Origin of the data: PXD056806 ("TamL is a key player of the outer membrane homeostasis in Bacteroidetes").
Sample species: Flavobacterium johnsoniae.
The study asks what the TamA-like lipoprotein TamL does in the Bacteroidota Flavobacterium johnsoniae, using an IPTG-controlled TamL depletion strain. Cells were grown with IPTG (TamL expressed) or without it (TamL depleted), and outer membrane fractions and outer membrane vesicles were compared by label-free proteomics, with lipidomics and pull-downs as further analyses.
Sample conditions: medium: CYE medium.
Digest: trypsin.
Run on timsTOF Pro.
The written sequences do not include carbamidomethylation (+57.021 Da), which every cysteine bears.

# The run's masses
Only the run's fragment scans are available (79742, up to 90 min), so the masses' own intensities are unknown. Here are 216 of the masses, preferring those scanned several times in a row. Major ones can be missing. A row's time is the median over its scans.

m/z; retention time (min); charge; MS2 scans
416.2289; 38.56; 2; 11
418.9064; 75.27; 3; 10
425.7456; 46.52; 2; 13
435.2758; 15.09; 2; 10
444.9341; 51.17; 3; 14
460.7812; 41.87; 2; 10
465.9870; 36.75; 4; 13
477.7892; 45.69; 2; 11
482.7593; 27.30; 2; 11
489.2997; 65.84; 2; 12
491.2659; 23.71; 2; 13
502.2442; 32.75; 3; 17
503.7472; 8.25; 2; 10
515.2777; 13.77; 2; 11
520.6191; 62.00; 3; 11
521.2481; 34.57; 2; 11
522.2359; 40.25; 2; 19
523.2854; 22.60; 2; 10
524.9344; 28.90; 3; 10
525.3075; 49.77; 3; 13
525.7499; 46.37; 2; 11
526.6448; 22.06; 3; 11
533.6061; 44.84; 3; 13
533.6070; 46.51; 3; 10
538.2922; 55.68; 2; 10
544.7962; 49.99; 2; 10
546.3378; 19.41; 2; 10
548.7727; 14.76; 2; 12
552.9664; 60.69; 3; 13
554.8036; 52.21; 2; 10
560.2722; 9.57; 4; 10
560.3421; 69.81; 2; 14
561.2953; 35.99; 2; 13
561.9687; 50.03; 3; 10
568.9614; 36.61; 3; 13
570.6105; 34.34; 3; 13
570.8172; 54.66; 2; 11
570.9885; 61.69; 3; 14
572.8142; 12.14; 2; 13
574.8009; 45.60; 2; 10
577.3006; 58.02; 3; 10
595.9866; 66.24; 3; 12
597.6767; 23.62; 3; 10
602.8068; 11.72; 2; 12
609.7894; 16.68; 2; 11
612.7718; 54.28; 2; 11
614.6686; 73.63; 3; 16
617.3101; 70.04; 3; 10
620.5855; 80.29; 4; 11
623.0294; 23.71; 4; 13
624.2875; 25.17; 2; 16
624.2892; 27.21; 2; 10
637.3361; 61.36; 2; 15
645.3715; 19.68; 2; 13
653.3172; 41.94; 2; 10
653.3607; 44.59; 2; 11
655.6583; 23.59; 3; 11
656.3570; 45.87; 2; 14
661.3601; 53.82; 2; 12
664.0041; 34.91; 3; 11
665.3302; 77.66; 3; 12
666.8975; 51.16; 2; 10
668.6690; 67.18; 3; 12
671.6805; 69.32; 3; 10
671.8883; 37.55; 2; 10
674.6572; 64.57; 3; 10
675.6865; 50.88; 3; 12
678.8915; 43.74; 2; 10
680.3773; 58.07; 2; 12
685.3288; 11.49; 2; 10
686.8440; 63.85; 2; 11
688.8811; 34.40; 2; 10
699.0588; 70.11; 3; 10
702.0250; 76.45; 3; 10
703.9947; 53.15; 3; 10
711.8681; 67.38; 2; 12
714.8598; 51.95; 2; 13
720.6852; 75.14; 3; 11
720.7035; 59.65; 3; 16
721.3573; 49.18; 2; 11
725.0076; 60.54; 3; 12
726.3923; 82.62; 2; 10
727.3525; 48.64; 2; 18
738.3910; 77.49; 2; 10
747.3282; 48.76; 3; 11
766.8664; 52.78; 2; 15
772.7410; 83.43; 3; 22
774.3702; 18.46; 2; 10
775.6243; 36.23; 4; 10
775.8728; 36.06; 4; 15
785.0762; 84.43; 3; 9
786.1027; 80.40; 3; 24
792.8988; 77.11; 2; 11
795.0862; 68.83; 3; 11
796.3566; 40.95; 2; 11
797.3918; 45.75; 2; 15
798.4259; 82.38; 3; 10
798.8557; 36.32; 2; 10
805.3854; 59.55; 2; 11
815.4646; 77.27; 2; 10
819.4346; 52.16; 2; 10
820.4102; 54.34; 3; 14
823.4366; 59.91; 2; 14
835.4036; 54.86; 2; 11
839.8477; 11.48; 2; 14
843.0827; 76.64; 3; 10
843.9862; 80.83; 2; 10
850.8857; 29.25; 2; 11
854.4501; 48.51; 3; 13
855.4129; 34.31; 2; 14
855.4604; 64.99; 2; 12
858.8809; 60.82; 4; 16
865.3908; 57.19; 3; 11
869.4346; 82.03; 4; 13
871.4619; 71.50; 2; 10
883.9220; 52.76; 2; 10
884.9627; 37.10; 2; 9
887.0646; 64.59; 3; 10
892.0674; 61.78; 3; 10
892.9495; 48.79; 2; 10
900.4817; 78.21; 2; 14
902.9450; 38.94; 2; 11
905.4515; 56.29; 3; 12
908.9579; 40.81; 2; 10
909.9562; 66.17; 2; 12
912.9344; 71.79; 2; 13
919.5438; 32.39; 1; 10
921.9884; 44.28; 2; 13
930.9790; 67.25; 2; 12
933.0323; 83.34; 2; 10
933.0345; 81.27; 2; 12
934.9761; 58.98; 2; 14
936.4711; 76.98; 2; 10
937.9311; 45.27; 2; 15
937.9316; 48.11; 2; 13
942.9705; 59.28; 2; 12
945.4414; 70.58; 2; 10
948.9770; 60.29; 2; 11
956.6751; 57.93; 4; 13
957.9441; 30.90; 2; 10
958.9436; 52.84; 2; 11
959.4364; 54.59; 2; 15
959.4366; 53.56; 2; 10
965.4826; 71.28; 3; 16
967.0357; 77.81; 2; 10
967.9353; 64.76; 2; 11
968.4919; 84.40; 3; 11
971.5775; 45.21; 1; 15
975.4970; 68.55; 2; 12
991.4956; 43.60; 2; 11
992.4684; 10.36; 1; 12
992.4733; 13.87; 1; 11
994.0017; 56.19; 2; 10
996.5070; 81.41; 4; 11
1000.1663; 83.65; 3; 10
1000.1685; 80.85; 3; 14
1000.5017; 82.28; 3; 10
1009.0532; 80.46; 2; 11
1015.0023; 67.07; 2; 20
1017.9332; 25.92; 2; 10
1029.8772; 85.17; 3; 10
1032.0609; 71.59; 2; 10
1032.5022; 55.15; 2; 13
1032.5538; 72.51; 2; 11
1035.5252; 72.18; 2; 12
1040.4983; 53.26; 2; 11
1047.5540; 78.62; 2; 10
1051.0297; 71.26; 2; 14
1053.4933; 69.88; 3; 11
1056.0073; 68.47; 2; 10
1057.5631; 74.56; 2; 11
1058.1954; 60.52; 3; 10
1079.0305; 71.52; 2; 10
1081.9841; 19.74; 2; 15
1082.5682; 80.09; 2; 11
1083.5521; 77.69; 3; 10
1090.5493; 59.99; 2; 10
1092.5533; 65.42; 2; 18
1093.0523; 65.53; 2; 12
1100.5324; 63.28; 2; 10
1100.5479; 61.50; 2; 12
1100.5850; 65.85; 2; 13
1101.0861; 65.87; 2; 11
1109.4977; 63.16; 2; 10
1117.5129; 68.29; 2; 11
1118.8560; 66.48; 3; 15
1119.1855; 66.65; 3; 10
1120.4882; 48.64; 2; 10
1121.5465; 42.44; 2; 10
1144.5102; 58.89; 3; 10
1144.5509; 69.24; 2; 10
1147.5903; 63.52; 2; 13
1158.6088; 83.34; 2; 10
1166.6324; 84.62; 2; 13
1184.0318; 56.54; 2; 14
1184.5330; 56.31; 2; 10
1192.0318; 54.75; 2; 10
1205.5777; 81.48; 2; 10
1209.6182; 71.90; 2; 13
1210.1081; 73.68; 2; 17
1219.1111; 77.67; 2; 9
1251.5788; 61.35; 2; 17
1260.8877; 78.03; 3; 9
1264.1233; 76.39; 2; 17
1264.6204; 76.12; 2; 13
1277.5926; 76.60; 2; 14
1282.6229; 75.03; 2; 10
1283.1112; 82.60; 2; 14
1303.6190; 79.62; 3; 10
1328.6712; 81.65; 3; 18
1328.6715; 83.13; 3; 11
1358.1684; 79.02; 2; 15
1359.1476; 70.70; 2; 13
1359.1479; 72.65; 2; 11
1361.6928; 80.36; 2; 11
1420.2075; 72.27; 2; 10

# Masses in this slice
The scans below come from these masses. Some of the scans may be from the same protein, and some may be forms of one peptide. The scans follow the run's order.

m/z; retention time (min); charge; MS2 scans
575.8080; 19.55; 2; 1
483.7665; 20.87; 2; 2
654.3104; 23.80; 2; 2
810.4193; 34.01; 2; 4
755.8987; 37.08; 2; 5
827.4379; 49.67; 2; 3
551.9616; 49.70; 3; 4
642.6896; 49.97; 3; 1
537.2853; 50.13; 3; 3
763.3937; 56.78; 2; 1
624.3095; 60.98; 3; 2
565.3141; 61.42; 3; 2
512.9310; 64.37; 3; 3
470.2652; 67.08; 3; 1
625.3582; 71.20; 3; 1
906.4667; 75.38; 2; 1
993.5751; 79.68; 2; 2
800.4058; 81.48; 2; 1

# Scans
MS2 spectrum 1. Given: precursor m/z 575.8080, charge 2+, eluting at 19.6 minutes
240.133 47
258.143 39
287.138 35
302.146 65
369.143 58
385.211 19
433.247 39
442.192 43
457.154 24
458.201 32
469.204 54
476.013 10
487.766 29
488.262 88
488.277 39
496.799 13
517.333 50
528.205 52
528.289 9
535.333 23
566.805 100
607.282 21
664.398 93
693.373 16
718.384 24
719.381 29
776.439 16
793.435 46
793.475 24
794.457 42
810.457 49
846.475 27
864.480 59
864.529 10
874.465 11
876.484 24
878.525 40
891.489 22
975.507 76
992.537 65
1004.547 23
Annotation: {"566.805": "precursor-H2O++", "664.398": "y5", "488.262": "y8-NH3++", "975.507": "y8-NH3", "992.537": "y8", "864.480": "y7", "469.204": "b5-H2O", "517.333": "y4", "793.435": "y6", "258.143": "y2-H2O", "287.138": "b3", "487.766": "y8-H2O++", "846.475": "y7-H2O"}
Top hit: GTQAEFLKEK
Reliability: secure

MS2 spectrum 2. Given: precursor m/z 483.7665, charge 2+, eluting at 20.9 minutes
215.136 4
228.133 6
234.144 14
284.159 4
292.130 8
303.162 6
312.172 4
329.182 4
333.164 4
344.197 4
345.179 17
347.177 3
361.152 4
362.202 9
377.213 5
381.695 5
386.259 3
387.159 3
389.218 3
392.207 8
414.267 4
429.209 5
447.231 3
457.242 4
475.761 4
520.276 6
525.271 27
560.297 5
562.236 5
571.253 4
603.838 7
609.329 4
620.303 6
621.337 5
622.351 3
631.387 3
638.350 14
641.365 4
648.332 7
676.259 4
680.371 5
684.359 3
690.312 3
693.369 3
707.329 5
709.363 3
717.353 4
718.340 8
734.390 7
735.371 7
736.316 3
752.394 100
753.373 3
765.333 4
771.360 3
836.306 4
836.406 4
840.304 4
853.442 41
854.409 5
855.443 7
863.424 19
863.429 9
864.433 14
Annotation: {"752.394": "y6", "853.442": "y7", "525.271": "y4", "345.179": "y3-NH3", "638.350": "y5", "234.144": "y2", "362.202": "y3", "292.130": "internal YQ", "735.371": "y6-NH3", "734.390": "y6-H2O", "228.133": "internal NL", "344.197": "y3-H2O", "836.406": "y7-NH3", "329.182": "b3", "215.136": "b2"}
Top hit: LTNLYQSK
Reliability: secure

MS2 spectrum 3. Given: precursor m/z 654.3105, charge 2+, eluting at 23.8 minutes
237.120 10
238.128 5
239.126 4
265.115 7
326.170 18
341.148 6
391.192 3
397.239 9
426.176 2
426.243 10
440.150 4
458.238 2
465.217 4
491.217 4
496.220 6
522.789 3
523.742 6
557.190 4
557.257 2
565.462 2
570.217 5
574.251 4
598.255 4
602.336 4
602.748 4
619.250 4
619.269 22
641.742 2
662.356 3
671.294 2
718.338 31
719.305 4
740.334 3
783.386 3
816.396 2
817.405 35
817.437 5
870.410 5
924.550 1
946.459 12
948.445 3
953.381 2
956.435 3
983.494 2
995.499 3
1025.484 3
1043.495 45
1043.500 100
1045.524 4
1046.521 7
Annotation: {"1043.500": "y9", "817.405": "y7", "718.338": "y6", "619.269": "y5", "326.170": "internal PEV", "265.115": "b2", "465.217": "y8-NH3++", "491.217": "b4", "1025.484": "y9-H2O"}
Top hit: TYPEVVNDENK
Reliability: secure

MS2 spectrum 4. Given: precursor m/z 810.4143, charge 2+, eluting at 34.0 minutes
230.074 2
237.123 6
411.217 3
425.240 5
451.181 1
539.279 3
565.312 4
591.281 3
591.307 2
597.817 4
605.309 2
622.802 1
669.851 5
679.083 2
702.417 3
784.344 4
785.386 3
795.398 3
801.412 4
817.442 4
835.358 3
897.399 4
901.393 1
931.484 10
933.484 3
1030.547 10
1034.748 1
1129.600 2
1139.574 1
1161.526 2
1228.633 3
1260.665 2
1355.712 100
Against scan 3, the neutral mass is about 312.21 Da heavier. Shifted by that mass: that scan's y5 to 931.484 (y8 here), y6 to 1030.547 (y9 here), y7 to 1129.600 (y10 here), y9 to 1355.712 (y12 here).
Annotation: {"1355.712": "y12", "931.484": "y8", "1030.547": "y9", "237.123": "a2", "669.851": "y12-NH3++", "425.240": "internal PEVV", "801.412": "precursor-H2O++", "565.312": "y10++", "817.442": "y7", "539.279": "internal PEVVN", "785.386": "b7-H2O", "702.417": "y6", "230.074": "internal ND", "1129.600": "y10", "901.393": "b8-NH3"}
Top hit: TYPEVVNDENKLAK
Reliability: secure

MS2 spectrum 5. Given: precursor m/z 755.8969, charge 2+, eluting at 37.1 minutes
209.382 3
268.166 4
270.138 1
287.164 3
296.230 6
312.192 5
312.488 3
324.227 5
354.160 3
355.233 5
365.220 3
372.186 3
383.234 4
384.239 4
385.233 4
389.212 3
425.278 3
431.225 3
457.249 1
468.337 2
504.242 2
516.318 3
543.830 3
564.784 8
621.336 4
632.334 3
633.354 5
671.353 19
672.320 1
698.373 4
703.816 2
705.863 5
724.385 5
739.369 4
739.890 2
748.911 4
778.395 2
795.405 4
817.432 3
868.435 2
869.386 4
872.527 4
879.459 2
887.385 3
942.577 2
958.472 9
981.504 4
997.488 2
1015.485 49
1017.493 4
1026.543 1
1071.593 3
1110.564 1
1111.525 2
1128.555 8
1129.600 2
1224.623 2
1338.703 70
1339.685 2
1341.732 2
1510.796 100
Annotation: {"1510.796": "precursor", "1338.703": "y11", "1015.485": "y8", "958.472": "y7", "1128.555": "y9", "564.784": "y9++", "355.233": "a4", "324.227": "internal PLI", "795.405": "y6", "698.373": "b7-H2O", "383.234": "b4", "621.336": "y10++", "389.212": "y3", "365.220": "b4-H2O", "372.186": "y3-NH3", "632.334": "y5", "879.459": "b8", "997.488": "y8-H2O", "1224.623": "y10-NH3", "1111.525": "y9-NH3", "504.242": "y4", "1110.564": "y9-H2O"}
Top hit: TAPLIGYYKDQNK
Reliability: secure

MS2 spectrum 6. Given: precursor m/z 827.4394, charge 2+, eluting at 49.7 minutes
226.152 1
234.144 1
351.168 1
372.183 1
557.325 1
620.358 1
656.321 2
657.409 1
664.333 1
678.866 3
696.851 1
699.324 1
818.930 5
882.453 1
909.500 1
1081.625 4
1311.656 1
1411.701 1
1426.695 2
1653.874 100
Annotation: {"1653.874": "precursor", "818.930": "precursor-NH3++", "1426.695": "y13", "234.144": "y2", "882.453": "y8"}
Top hit: KVTNTDLYDVASISK
Reliability: uncertain

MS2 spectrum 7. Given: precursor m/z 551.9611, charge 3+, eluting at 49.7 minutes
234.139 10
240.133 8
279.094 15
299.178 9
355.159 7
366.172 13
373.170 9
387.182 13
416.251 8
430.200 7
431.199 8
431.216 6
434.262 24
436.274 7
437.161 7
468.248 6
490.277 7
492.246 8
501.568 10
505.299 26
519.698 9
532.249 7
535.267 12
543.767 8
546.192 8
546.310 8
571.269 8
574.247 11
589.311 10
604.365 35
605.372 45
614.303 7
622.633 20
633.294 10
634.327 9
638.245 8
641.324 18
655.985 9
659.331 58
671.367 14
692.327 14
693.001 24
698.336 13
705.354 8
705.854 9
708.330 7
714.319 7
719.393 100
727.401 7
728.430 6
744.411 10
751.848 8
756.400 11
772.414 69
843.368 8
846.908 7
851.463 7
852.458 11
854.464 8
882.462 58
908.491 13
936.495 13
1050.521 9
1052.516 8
Annotation: {"719.393": "y7", "772.414": "b7", "659.331": "b6", "882.462": "y8", "604.365": "y6", "505.299": "y5", "434.262": "y4", "641.324": "b6-H2O", "705.854": "y13-NH3++ isotope", "373.170": "internal DVAS", "1050.521": "b9", "416.251": "y4-H2O", "705.354": "y13-NH3++", "468.248": "b8++"}
Top hit: KVTNTDLYDVASISK
Reliability: probable

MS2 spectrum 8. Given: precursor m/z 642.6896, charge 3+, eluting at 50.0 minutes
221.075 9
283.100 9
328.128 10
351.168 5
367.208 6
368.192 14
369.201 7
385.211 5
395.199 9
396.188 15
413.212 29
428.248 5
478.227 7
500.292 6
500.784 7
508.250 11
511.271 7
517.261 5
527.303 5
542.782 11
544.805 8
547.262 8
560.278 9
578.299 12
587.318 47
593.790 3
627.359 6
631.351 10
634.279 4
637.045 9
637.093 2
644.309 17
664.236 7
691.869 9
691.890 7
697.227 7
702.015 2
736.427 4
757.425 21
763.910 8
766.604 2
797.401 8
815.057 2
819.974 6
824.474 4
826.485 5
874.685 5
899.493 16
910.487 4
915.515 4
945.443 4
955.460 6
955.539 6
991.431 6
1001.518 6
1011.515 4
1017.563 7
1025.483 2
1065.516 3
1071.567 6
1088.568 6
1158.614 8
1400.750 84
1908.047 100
Annotation: {"1400.750": "y13", "587.318": "y11++", "413.212": "b4", "757.425": "y14++", "899.493": "y17++", "396.188": "b4-NH3", "691.869": "y13-H2O++", "395.199": "b4-H2O", "283.100": "b3-NH3", "500.292": "y9++", "428.248": "internal INIS", "824.474": "y7-NH3"}
Top hit: QGNIINISSASAQRPLTR
Reliability: probable

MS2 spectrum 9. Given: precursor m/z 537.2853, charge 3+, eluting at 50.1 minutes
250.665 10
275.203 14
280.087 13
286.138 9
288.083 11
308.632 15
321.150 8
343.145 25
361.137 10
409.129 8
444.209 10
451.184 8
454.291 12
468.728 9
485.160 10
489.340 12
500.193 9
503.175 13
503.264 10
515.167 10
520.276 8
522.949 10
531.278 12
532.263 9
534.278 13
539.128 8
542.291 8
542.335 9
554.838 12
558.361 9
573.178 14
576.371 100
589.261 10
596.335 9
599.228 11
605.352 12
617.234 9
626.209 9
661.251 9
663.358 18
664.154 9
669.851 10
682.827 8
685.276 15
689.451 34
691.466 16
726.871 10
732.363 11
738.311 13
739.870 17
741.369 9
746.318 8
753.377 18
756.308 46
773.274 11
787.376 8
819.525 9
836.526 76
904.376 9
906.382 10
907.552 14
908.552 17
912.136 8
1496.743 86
Annotation: {"576.371": "y5", "1496.743": "y14", "836.526": "y7", "756.308": "b8-H2O", "689.451": "y6", "739.870": "y14-H2O++", "685.276": "b7-H2O", "275.203": "y2", "907.552": "y8", "605.352": "y11++", "489.340": "y4", "454.291": "y8++", "531.278": "precursor-H2O+++", "288.083": "internal GDD", "599.228": "b6-NH3", "732.363": "b14++", "286.138": "b3", "904.376": "b9-NH3", "558.361": "y5-H2O", "596.335": "y11-H2O++"}
Top hit: LGDDTNSAFISTLKK
Reliability: secure

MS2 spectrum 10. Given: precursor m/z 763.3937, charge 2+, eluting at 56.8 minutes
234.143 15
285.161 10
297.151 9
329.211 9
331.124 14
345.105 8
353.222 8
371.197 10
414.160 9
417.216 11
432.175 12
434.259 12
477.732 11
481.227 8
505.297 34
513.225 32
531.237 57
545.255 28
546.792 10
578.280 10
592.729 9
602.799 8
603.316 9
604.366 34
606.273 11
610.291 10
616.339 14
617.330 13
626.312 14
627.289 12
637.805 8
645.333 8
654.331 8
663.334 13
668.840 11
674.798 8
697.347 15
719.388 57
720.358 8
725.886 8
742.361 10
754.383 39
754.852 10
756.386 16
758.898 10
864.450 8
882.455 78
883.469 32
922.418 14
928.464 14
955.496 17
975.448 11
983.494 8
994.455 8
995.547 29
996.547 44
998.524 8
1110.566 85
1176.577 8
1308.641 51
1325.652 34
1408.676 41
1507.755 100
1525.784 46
Relative to scan 7, this peptide measures about 128.09 Da lighter. Shared peaks include that scan's y4, y5, y6, y7 and y8. Shifted by that mass: that scan's b6 to 531.237 (b5 here), b9 to 922.418 (b8 here).
Annotation: {"1110.566": "y10", "882.455": "y8", "531.237": "b5", "719.388": "y7", "1308.641": "y12-NH3", "1408.676": "y13-H2O", "754.383": "precursor-H2O++", "505.297": "y5", "1325.652": "y12", "604.366": "y6", "513.225": "b5-H2O", "995.547": "y9", "234.143": "y2", "922.418": "b8", "626.312": "b6-H2O", "331.124": "internal NTD", "663.334": "y12++", "434.259": "y4", "432.175": "internal TNTD", "627.289": "b6-NH3", "546.792": "y10-H2O++", "297.151": "b3-H2O", "654.331": "y12-H2O++", "864.450": "y8-H2O"}
Top hit: VTNTDLYDVASISK
Reliability: secure

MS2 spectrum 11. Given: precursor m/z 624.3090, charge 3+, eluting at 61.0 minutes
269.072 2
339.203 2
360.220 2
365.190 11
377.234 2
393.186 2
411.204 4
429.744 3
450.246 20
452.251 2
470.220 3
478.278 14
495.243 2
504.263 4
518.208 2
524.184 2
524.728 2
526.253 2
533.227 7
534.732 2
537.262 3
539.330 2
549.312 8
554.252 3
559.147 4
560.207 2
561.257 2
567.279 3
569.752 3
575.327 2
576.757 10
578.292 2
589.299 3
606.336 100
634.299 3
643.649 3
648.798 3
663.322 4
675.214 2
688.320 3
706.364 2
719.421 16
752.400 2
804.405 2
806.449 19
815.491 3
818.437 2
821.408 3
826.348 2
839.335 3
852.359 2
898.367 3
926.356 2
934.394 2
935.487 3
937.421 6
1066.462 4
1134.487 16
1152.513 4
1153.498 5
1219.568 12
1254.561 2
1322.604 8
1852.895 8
Annotation: {"606.336": "y5", "450.246": "y3", "806.449": "y7", "719.421": "y6", "1134.487": "b10-H2O", "478.278": "b4", "365.190": "b3", "576.757": "b10++", "1322.604": "b12", "549.312": "y4", "533.227": "b9++", "1152.513": "b10", "411.204": "b7++", "648.798": "y11++", "589.299": "y5-NH3", "821.408": "b7", "935.487": "y8", "688.320": "y12-H2O++", "524.728": "b9-NH3++", "360.220": "y6++", "575.327": "b5", "706.364": "b6"}
Top hit: VQHLPMDDESIGVFQR
Reliability: secure

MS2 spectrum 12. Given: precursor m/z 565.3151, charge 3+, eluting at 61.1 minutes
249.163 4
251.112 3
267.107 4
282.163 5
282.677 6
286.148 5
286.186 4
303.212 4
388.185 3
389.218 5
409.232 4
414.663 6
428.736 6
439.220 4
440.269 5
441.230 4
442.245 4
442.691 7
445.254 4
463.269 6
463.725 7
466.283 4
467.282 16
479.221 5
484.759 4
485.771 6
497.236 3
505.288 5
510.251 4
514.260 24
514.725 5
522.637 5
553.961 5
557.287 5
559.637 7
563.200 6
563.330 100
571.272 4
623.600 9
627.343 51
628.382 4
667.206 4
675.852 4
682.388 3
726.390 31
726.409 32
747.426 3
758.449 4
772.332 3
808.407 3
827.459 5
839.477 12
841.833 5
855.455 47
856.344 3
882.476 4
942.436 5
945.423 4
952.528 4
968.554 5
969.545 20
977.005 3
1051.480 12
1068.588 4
Annotation: {"563.330": "y4", "627.343": "b5", "855.455": "b7", "726.409": "b6", "726.390": "y5", "514.260": "b4", "839.477": "y6", "559.637": "precursor-NH3+++", "282.163": "y4++", "389.218": "internal PYK", "286.148": "b2", "968.554": "b8", "827.459": "a7", "466.283": "y3", "286.186": "y2-NH3", "484.759": "y7++", "303.212": "y2", "497.236": "b4-NH3"}
Top hit: ERLDLVELYPYKR
Reliability: secure

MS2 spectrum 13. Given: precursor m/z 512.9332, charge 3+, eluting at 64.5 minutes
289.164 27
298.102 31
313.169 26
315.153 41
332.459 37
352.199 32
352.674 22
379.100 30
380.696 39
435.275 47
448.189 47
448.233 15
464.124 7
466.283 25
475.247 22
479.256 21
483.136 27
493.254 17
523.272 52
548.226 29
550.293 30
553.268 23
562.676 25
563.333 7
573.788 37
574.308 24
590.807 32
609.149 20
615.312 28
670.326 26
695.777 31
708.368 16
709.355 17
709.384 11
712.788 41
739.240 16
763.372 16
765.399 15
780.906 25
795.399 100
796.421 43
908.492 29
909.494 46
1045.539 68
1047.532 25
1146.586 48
Annotation: {"795.399": "y7", "1045.539": "y9", "523.272": "y9++", "1146.586": "y10", "435.275": "y3", "315.153": "b5++", "573.788": "y10++", "352.199": "internal LTH", "550.293": "y4", "908.492": "y8", "708.368": "y6"}
Top hit: YNLTHLSTGDIFR
Reliability: secure

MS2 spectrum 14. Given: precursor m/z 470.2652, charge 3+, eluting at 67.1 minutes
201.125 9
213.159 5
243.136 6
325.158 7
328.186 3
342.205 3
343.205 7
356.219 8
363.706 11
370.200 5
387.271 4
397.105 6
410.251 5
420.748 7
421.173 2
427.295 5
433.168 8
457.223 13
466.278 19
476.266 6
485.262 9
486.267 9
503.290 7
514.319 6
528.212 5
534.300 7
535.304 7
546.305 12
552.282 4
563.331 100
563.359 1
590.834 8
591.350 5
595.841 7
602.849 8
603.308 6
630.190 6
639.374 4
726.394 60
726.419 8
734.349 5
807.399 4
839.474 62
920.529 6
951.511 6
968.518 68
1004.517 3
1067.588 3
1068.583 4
Relative to scan 12, this peptide measures about 285.15 Da lighter. Recurring here: that scan's y3, y4, y5 and y6.
Annotation: {"563.331": "y4", "968.518": "y7", "839.474": "y6", "726.394": "y5", "466.278": "y3", "546.305": "y4-NH3", "363.706": "y5++", "201.125": "a2", "590.834": "y9++", "534.300": "y8++", "951.511": "y7-NH3", "243.136": "internal EL", "213.159": "internal LV", "1068.583": "y8 isotope", "552.282": "internal YPYK", "1067.588": "y8", "342.205": "b3", "328.186": "internal DLV"}
Top hit: LDLVELYPYKR
Reliability: secure

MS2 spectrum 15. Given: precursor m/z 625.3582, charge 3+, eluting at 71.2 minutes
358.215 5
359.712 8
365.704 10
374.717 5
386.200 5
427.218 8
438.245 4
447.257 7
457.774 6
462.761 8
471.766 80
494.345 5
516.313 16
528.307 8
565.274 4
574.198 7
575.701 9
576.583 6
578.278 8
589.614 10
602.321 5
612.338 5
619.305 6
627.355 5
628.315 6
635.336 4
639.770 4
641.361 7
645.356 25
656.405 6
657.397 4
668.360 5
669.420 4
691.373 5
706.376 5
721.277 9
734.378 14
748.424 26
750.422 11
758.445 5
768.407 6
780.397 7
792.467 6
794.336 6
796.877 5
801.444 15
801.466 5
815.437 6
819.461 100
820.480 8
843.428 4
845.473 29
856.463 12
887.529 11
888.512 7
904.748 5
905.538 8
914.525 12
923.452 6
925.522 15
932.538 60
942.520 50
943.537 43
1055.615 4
Annotation: {"819.461": "b7", "471.766": "y8++", "932.538": "b8", "942.520": "y8", "845.473": "y7", "748.424": "b6", "645.356": "y5", "516.313": "y4", "801.444": "b7-H2O", "914.525": "b8-H2O", "365.704": "b6-H2O++", "462.761": "y8-H2O++", "427.218": "internal PSLE", "528.307": "y9++", "457.774": "b8-H2O++", "668.360": "internal PSLEIQ", "758.445": "y6", "374.717": "b6++", "386.200": "y3-NH3", "627.355": "y5-H2O", "1055.615": "y9", "635.336": "b5"}
Top hit: LKEYTIAIPSLEIQQK
Reliability: secure

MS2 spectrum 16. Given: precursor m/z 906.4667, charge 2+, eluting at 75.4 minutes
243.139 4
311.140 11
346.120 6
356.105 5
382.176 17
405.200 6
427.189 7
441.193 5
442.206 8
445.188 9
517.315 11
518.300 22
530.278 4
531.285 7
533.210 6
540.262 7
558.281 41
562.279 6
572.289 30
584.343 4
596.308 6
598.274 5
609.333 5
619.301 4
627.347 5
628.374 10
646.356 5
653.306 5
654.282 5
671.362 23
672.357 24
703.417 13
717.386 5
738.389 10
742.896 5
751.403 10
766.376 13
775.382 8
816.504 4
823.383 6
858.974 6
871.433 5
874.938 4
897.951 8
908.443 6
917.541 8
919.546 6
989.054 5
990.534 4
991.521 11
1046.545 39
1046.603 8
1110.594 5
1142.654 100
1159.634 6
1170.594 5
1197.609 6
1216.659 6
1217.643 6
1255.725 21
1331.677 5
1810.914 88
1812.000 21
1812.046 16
Annotation: {"1046.545": "y9", "518.300": "y4", "382.176": "b3", "766.376": "b7", "311.140": "b2", "751.403": "y14++", "775.382": "y6", "897.951": "precursor-NH3++", "1216.659": "y11", "1159.634": "y10", "823.383": "b8", "646.356": "y5", "742.896": "y14-NH3++", "1331.677": "y12"}
Top hit: FYAVDGIGTIEQITER
Reliability: secure

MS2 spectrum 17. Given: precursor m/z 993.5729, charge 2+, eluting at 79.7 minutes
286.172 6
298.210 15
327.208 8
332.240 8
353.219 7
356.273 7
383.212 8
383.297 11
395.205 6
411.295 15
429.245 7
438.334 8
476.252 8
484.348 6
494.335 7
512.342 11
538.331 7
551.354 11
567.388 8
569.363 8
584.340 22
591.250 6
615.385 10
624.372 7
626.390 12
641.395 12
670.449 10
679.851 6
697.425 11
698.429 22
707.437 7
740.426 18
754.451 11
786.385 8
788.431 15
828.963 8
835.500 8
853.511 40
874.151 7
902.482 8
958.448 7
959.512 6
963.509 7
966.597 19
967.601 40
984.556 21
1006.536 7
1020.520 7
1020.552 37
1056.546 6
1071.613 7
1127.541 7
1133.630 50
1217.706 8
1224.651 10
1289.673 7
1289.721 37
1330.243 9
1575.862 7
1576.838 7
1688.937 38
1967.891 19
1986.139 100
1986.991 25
Annotation: {"1986.139": "precursor", "1133.630": "y11", "853.511": "b10", "1688.937": "y18", "1020.552": "y10", "1289.721": "y13", "984.556": "precursor-H2O++", "966.597": "b11", "411.295": "b4", "298.210": "b3", "788.431": "y17++", "626.390": "b7", "551.354": "b6-H2O", "697.425": "b8", "754.451": "b9", "512.342": "b5", "615.385": "y6", "569.363": "b6", "835.500": "b10-H2O", "963.509": "y9", "494.335": "b5-H2O", "1575.862": "y17", "484.348": "a5"}
Top hit: IALITGGAGVLGSNFANVLAK
Reliability: secure

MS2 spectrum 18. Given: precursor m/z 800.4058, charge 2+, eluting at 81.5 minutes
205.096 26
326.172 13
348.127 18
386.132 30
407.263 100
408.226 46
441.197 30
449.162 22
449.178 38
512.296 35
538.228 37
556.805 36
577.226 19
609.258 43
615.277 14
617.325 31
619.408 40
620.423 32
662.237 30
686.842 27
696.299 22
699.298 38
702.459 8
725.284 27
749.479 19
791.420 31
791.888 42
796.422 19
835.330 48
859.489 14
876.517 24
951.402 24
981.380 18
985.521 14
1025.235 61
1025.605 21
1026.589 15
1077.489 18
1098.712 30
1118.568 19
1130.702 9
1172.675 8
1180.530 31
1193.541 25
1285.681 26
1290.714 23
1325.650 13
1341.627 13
Annotation: {"407.263": "y3", "835.330": "b8-NH3", "791.888": "precursor-NH3++", "619.408": "y5", "538.228": "internal DFFQ", "512.296": "y8++", "1285.681": "y10", "1193.541": "b11", "876.517": "y7", "449.162": "internal GEDF", "577.226": "b6", "981.380": "b9", "859.489": "y7-NH3"}
Top hit: GAGEDFFQEIVFLK
Reliability: probable

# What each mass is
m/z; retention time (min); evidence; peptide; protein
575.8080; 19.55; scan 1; GTQAEFLKEK; adk
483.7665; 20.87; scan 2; LTNLYQSK; beta-N-acetylhexosaminidase (A5FAE4)
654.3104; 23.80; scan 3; TYPEVVNDENK; beta-N-acetylhexosaminidase (A5FAE4)
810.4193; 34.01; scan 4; TYPEVVNDENKLAK; beta-N-acetylhexosaminidase (A5FAE4)
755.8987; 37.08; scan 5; TAPLIGYYKDQNK; adk
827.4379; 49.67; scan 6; KVTNTDLYDVASISK (uncertain); beta-N-acetylhexosaminidase (A5FAE4), if the peptide is right
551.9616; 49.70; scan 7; KVTNTDLYDVASISK; beta-N-acetylhexosaminidase (A5FAE4)
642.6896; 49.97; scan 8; QGNIINISSASAQRPLTR; NAD(P)-dependent dehydrogenase, short-chain alcohol dehydrogenase family (A0A1M5TWQ8)
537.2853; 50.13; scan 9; LGDDTNSAFISTLKK; beta-N-acetylhexosaminidase (A5FAE4)
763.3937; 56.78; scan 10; VTNTDLYDVASISK; beta-N-acetylhexosaminidase (A5FAE4)
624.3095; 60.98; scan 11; VQHLPMDDESIGVFQR; Restriction modification system DNA specificity domain protein (A5FBL2)
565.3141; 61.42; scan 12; ERLDLVELYPYKR; beta-N-acetylhexosaminidase (A5FAE4)
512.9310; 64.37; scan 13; YNLTHLSTGDIFR; adk
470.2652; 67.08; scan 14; LDLVELYPYKR; beta-N-acetylhexosaminidase (A5FAE4)
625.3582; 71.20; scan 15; LKEYTIAIPSLEIQQK; Restriction modification system DNA specificity domain protein (A5FBL2)
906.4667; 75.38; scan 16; FYAVDGIGTIEQITER; adk
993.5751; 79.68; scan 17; IALITGGAGVLGSNFANVLAK; NAD(P)-dependent dehydrogenase, short-chain alcohol dehydrogenase family (A0A1M5TWQ8)
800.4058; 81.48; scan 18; GAGEDFFQEIVFLK; Histidine kinase-, DNA gyrase B-, and HSP90-like ATPase (A5FFI5)

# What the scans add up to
- Scans 1, 5, 13 and 16: 4 peptides of Adenylate kinase (adk, A5FMV7). These scans cover residues 15-37 and 154-182 of its 190 residues.
- Scans 2, 3, 4, 7, 9, 10, 12 and 14: 8 peptides of beta-N-acetylhexosaminidase (Fjoh_4819, A5FAE4). These scans cover residues 123-130, 262-274, 452-466, 657-671 and 967-980 of its 997 residues. Scan 6 may belong here too.
- Scans 8 and 17: 2 peptides of NAD(P)-dependent dehydrogenase, short-chain alcohol dehydrogenase family (SAMN05444388_11266, A0A1M5TWQ8). These scans cover residues 11-31 and 144-161 of its 270 residues.
- Scans 11 and 15: 2 peptides of Restriction modification system DNA specificity domain protein (Fjoh_4394, A5FBL2). These scans cover residues 151-166 and 211-226 of its 414 residues.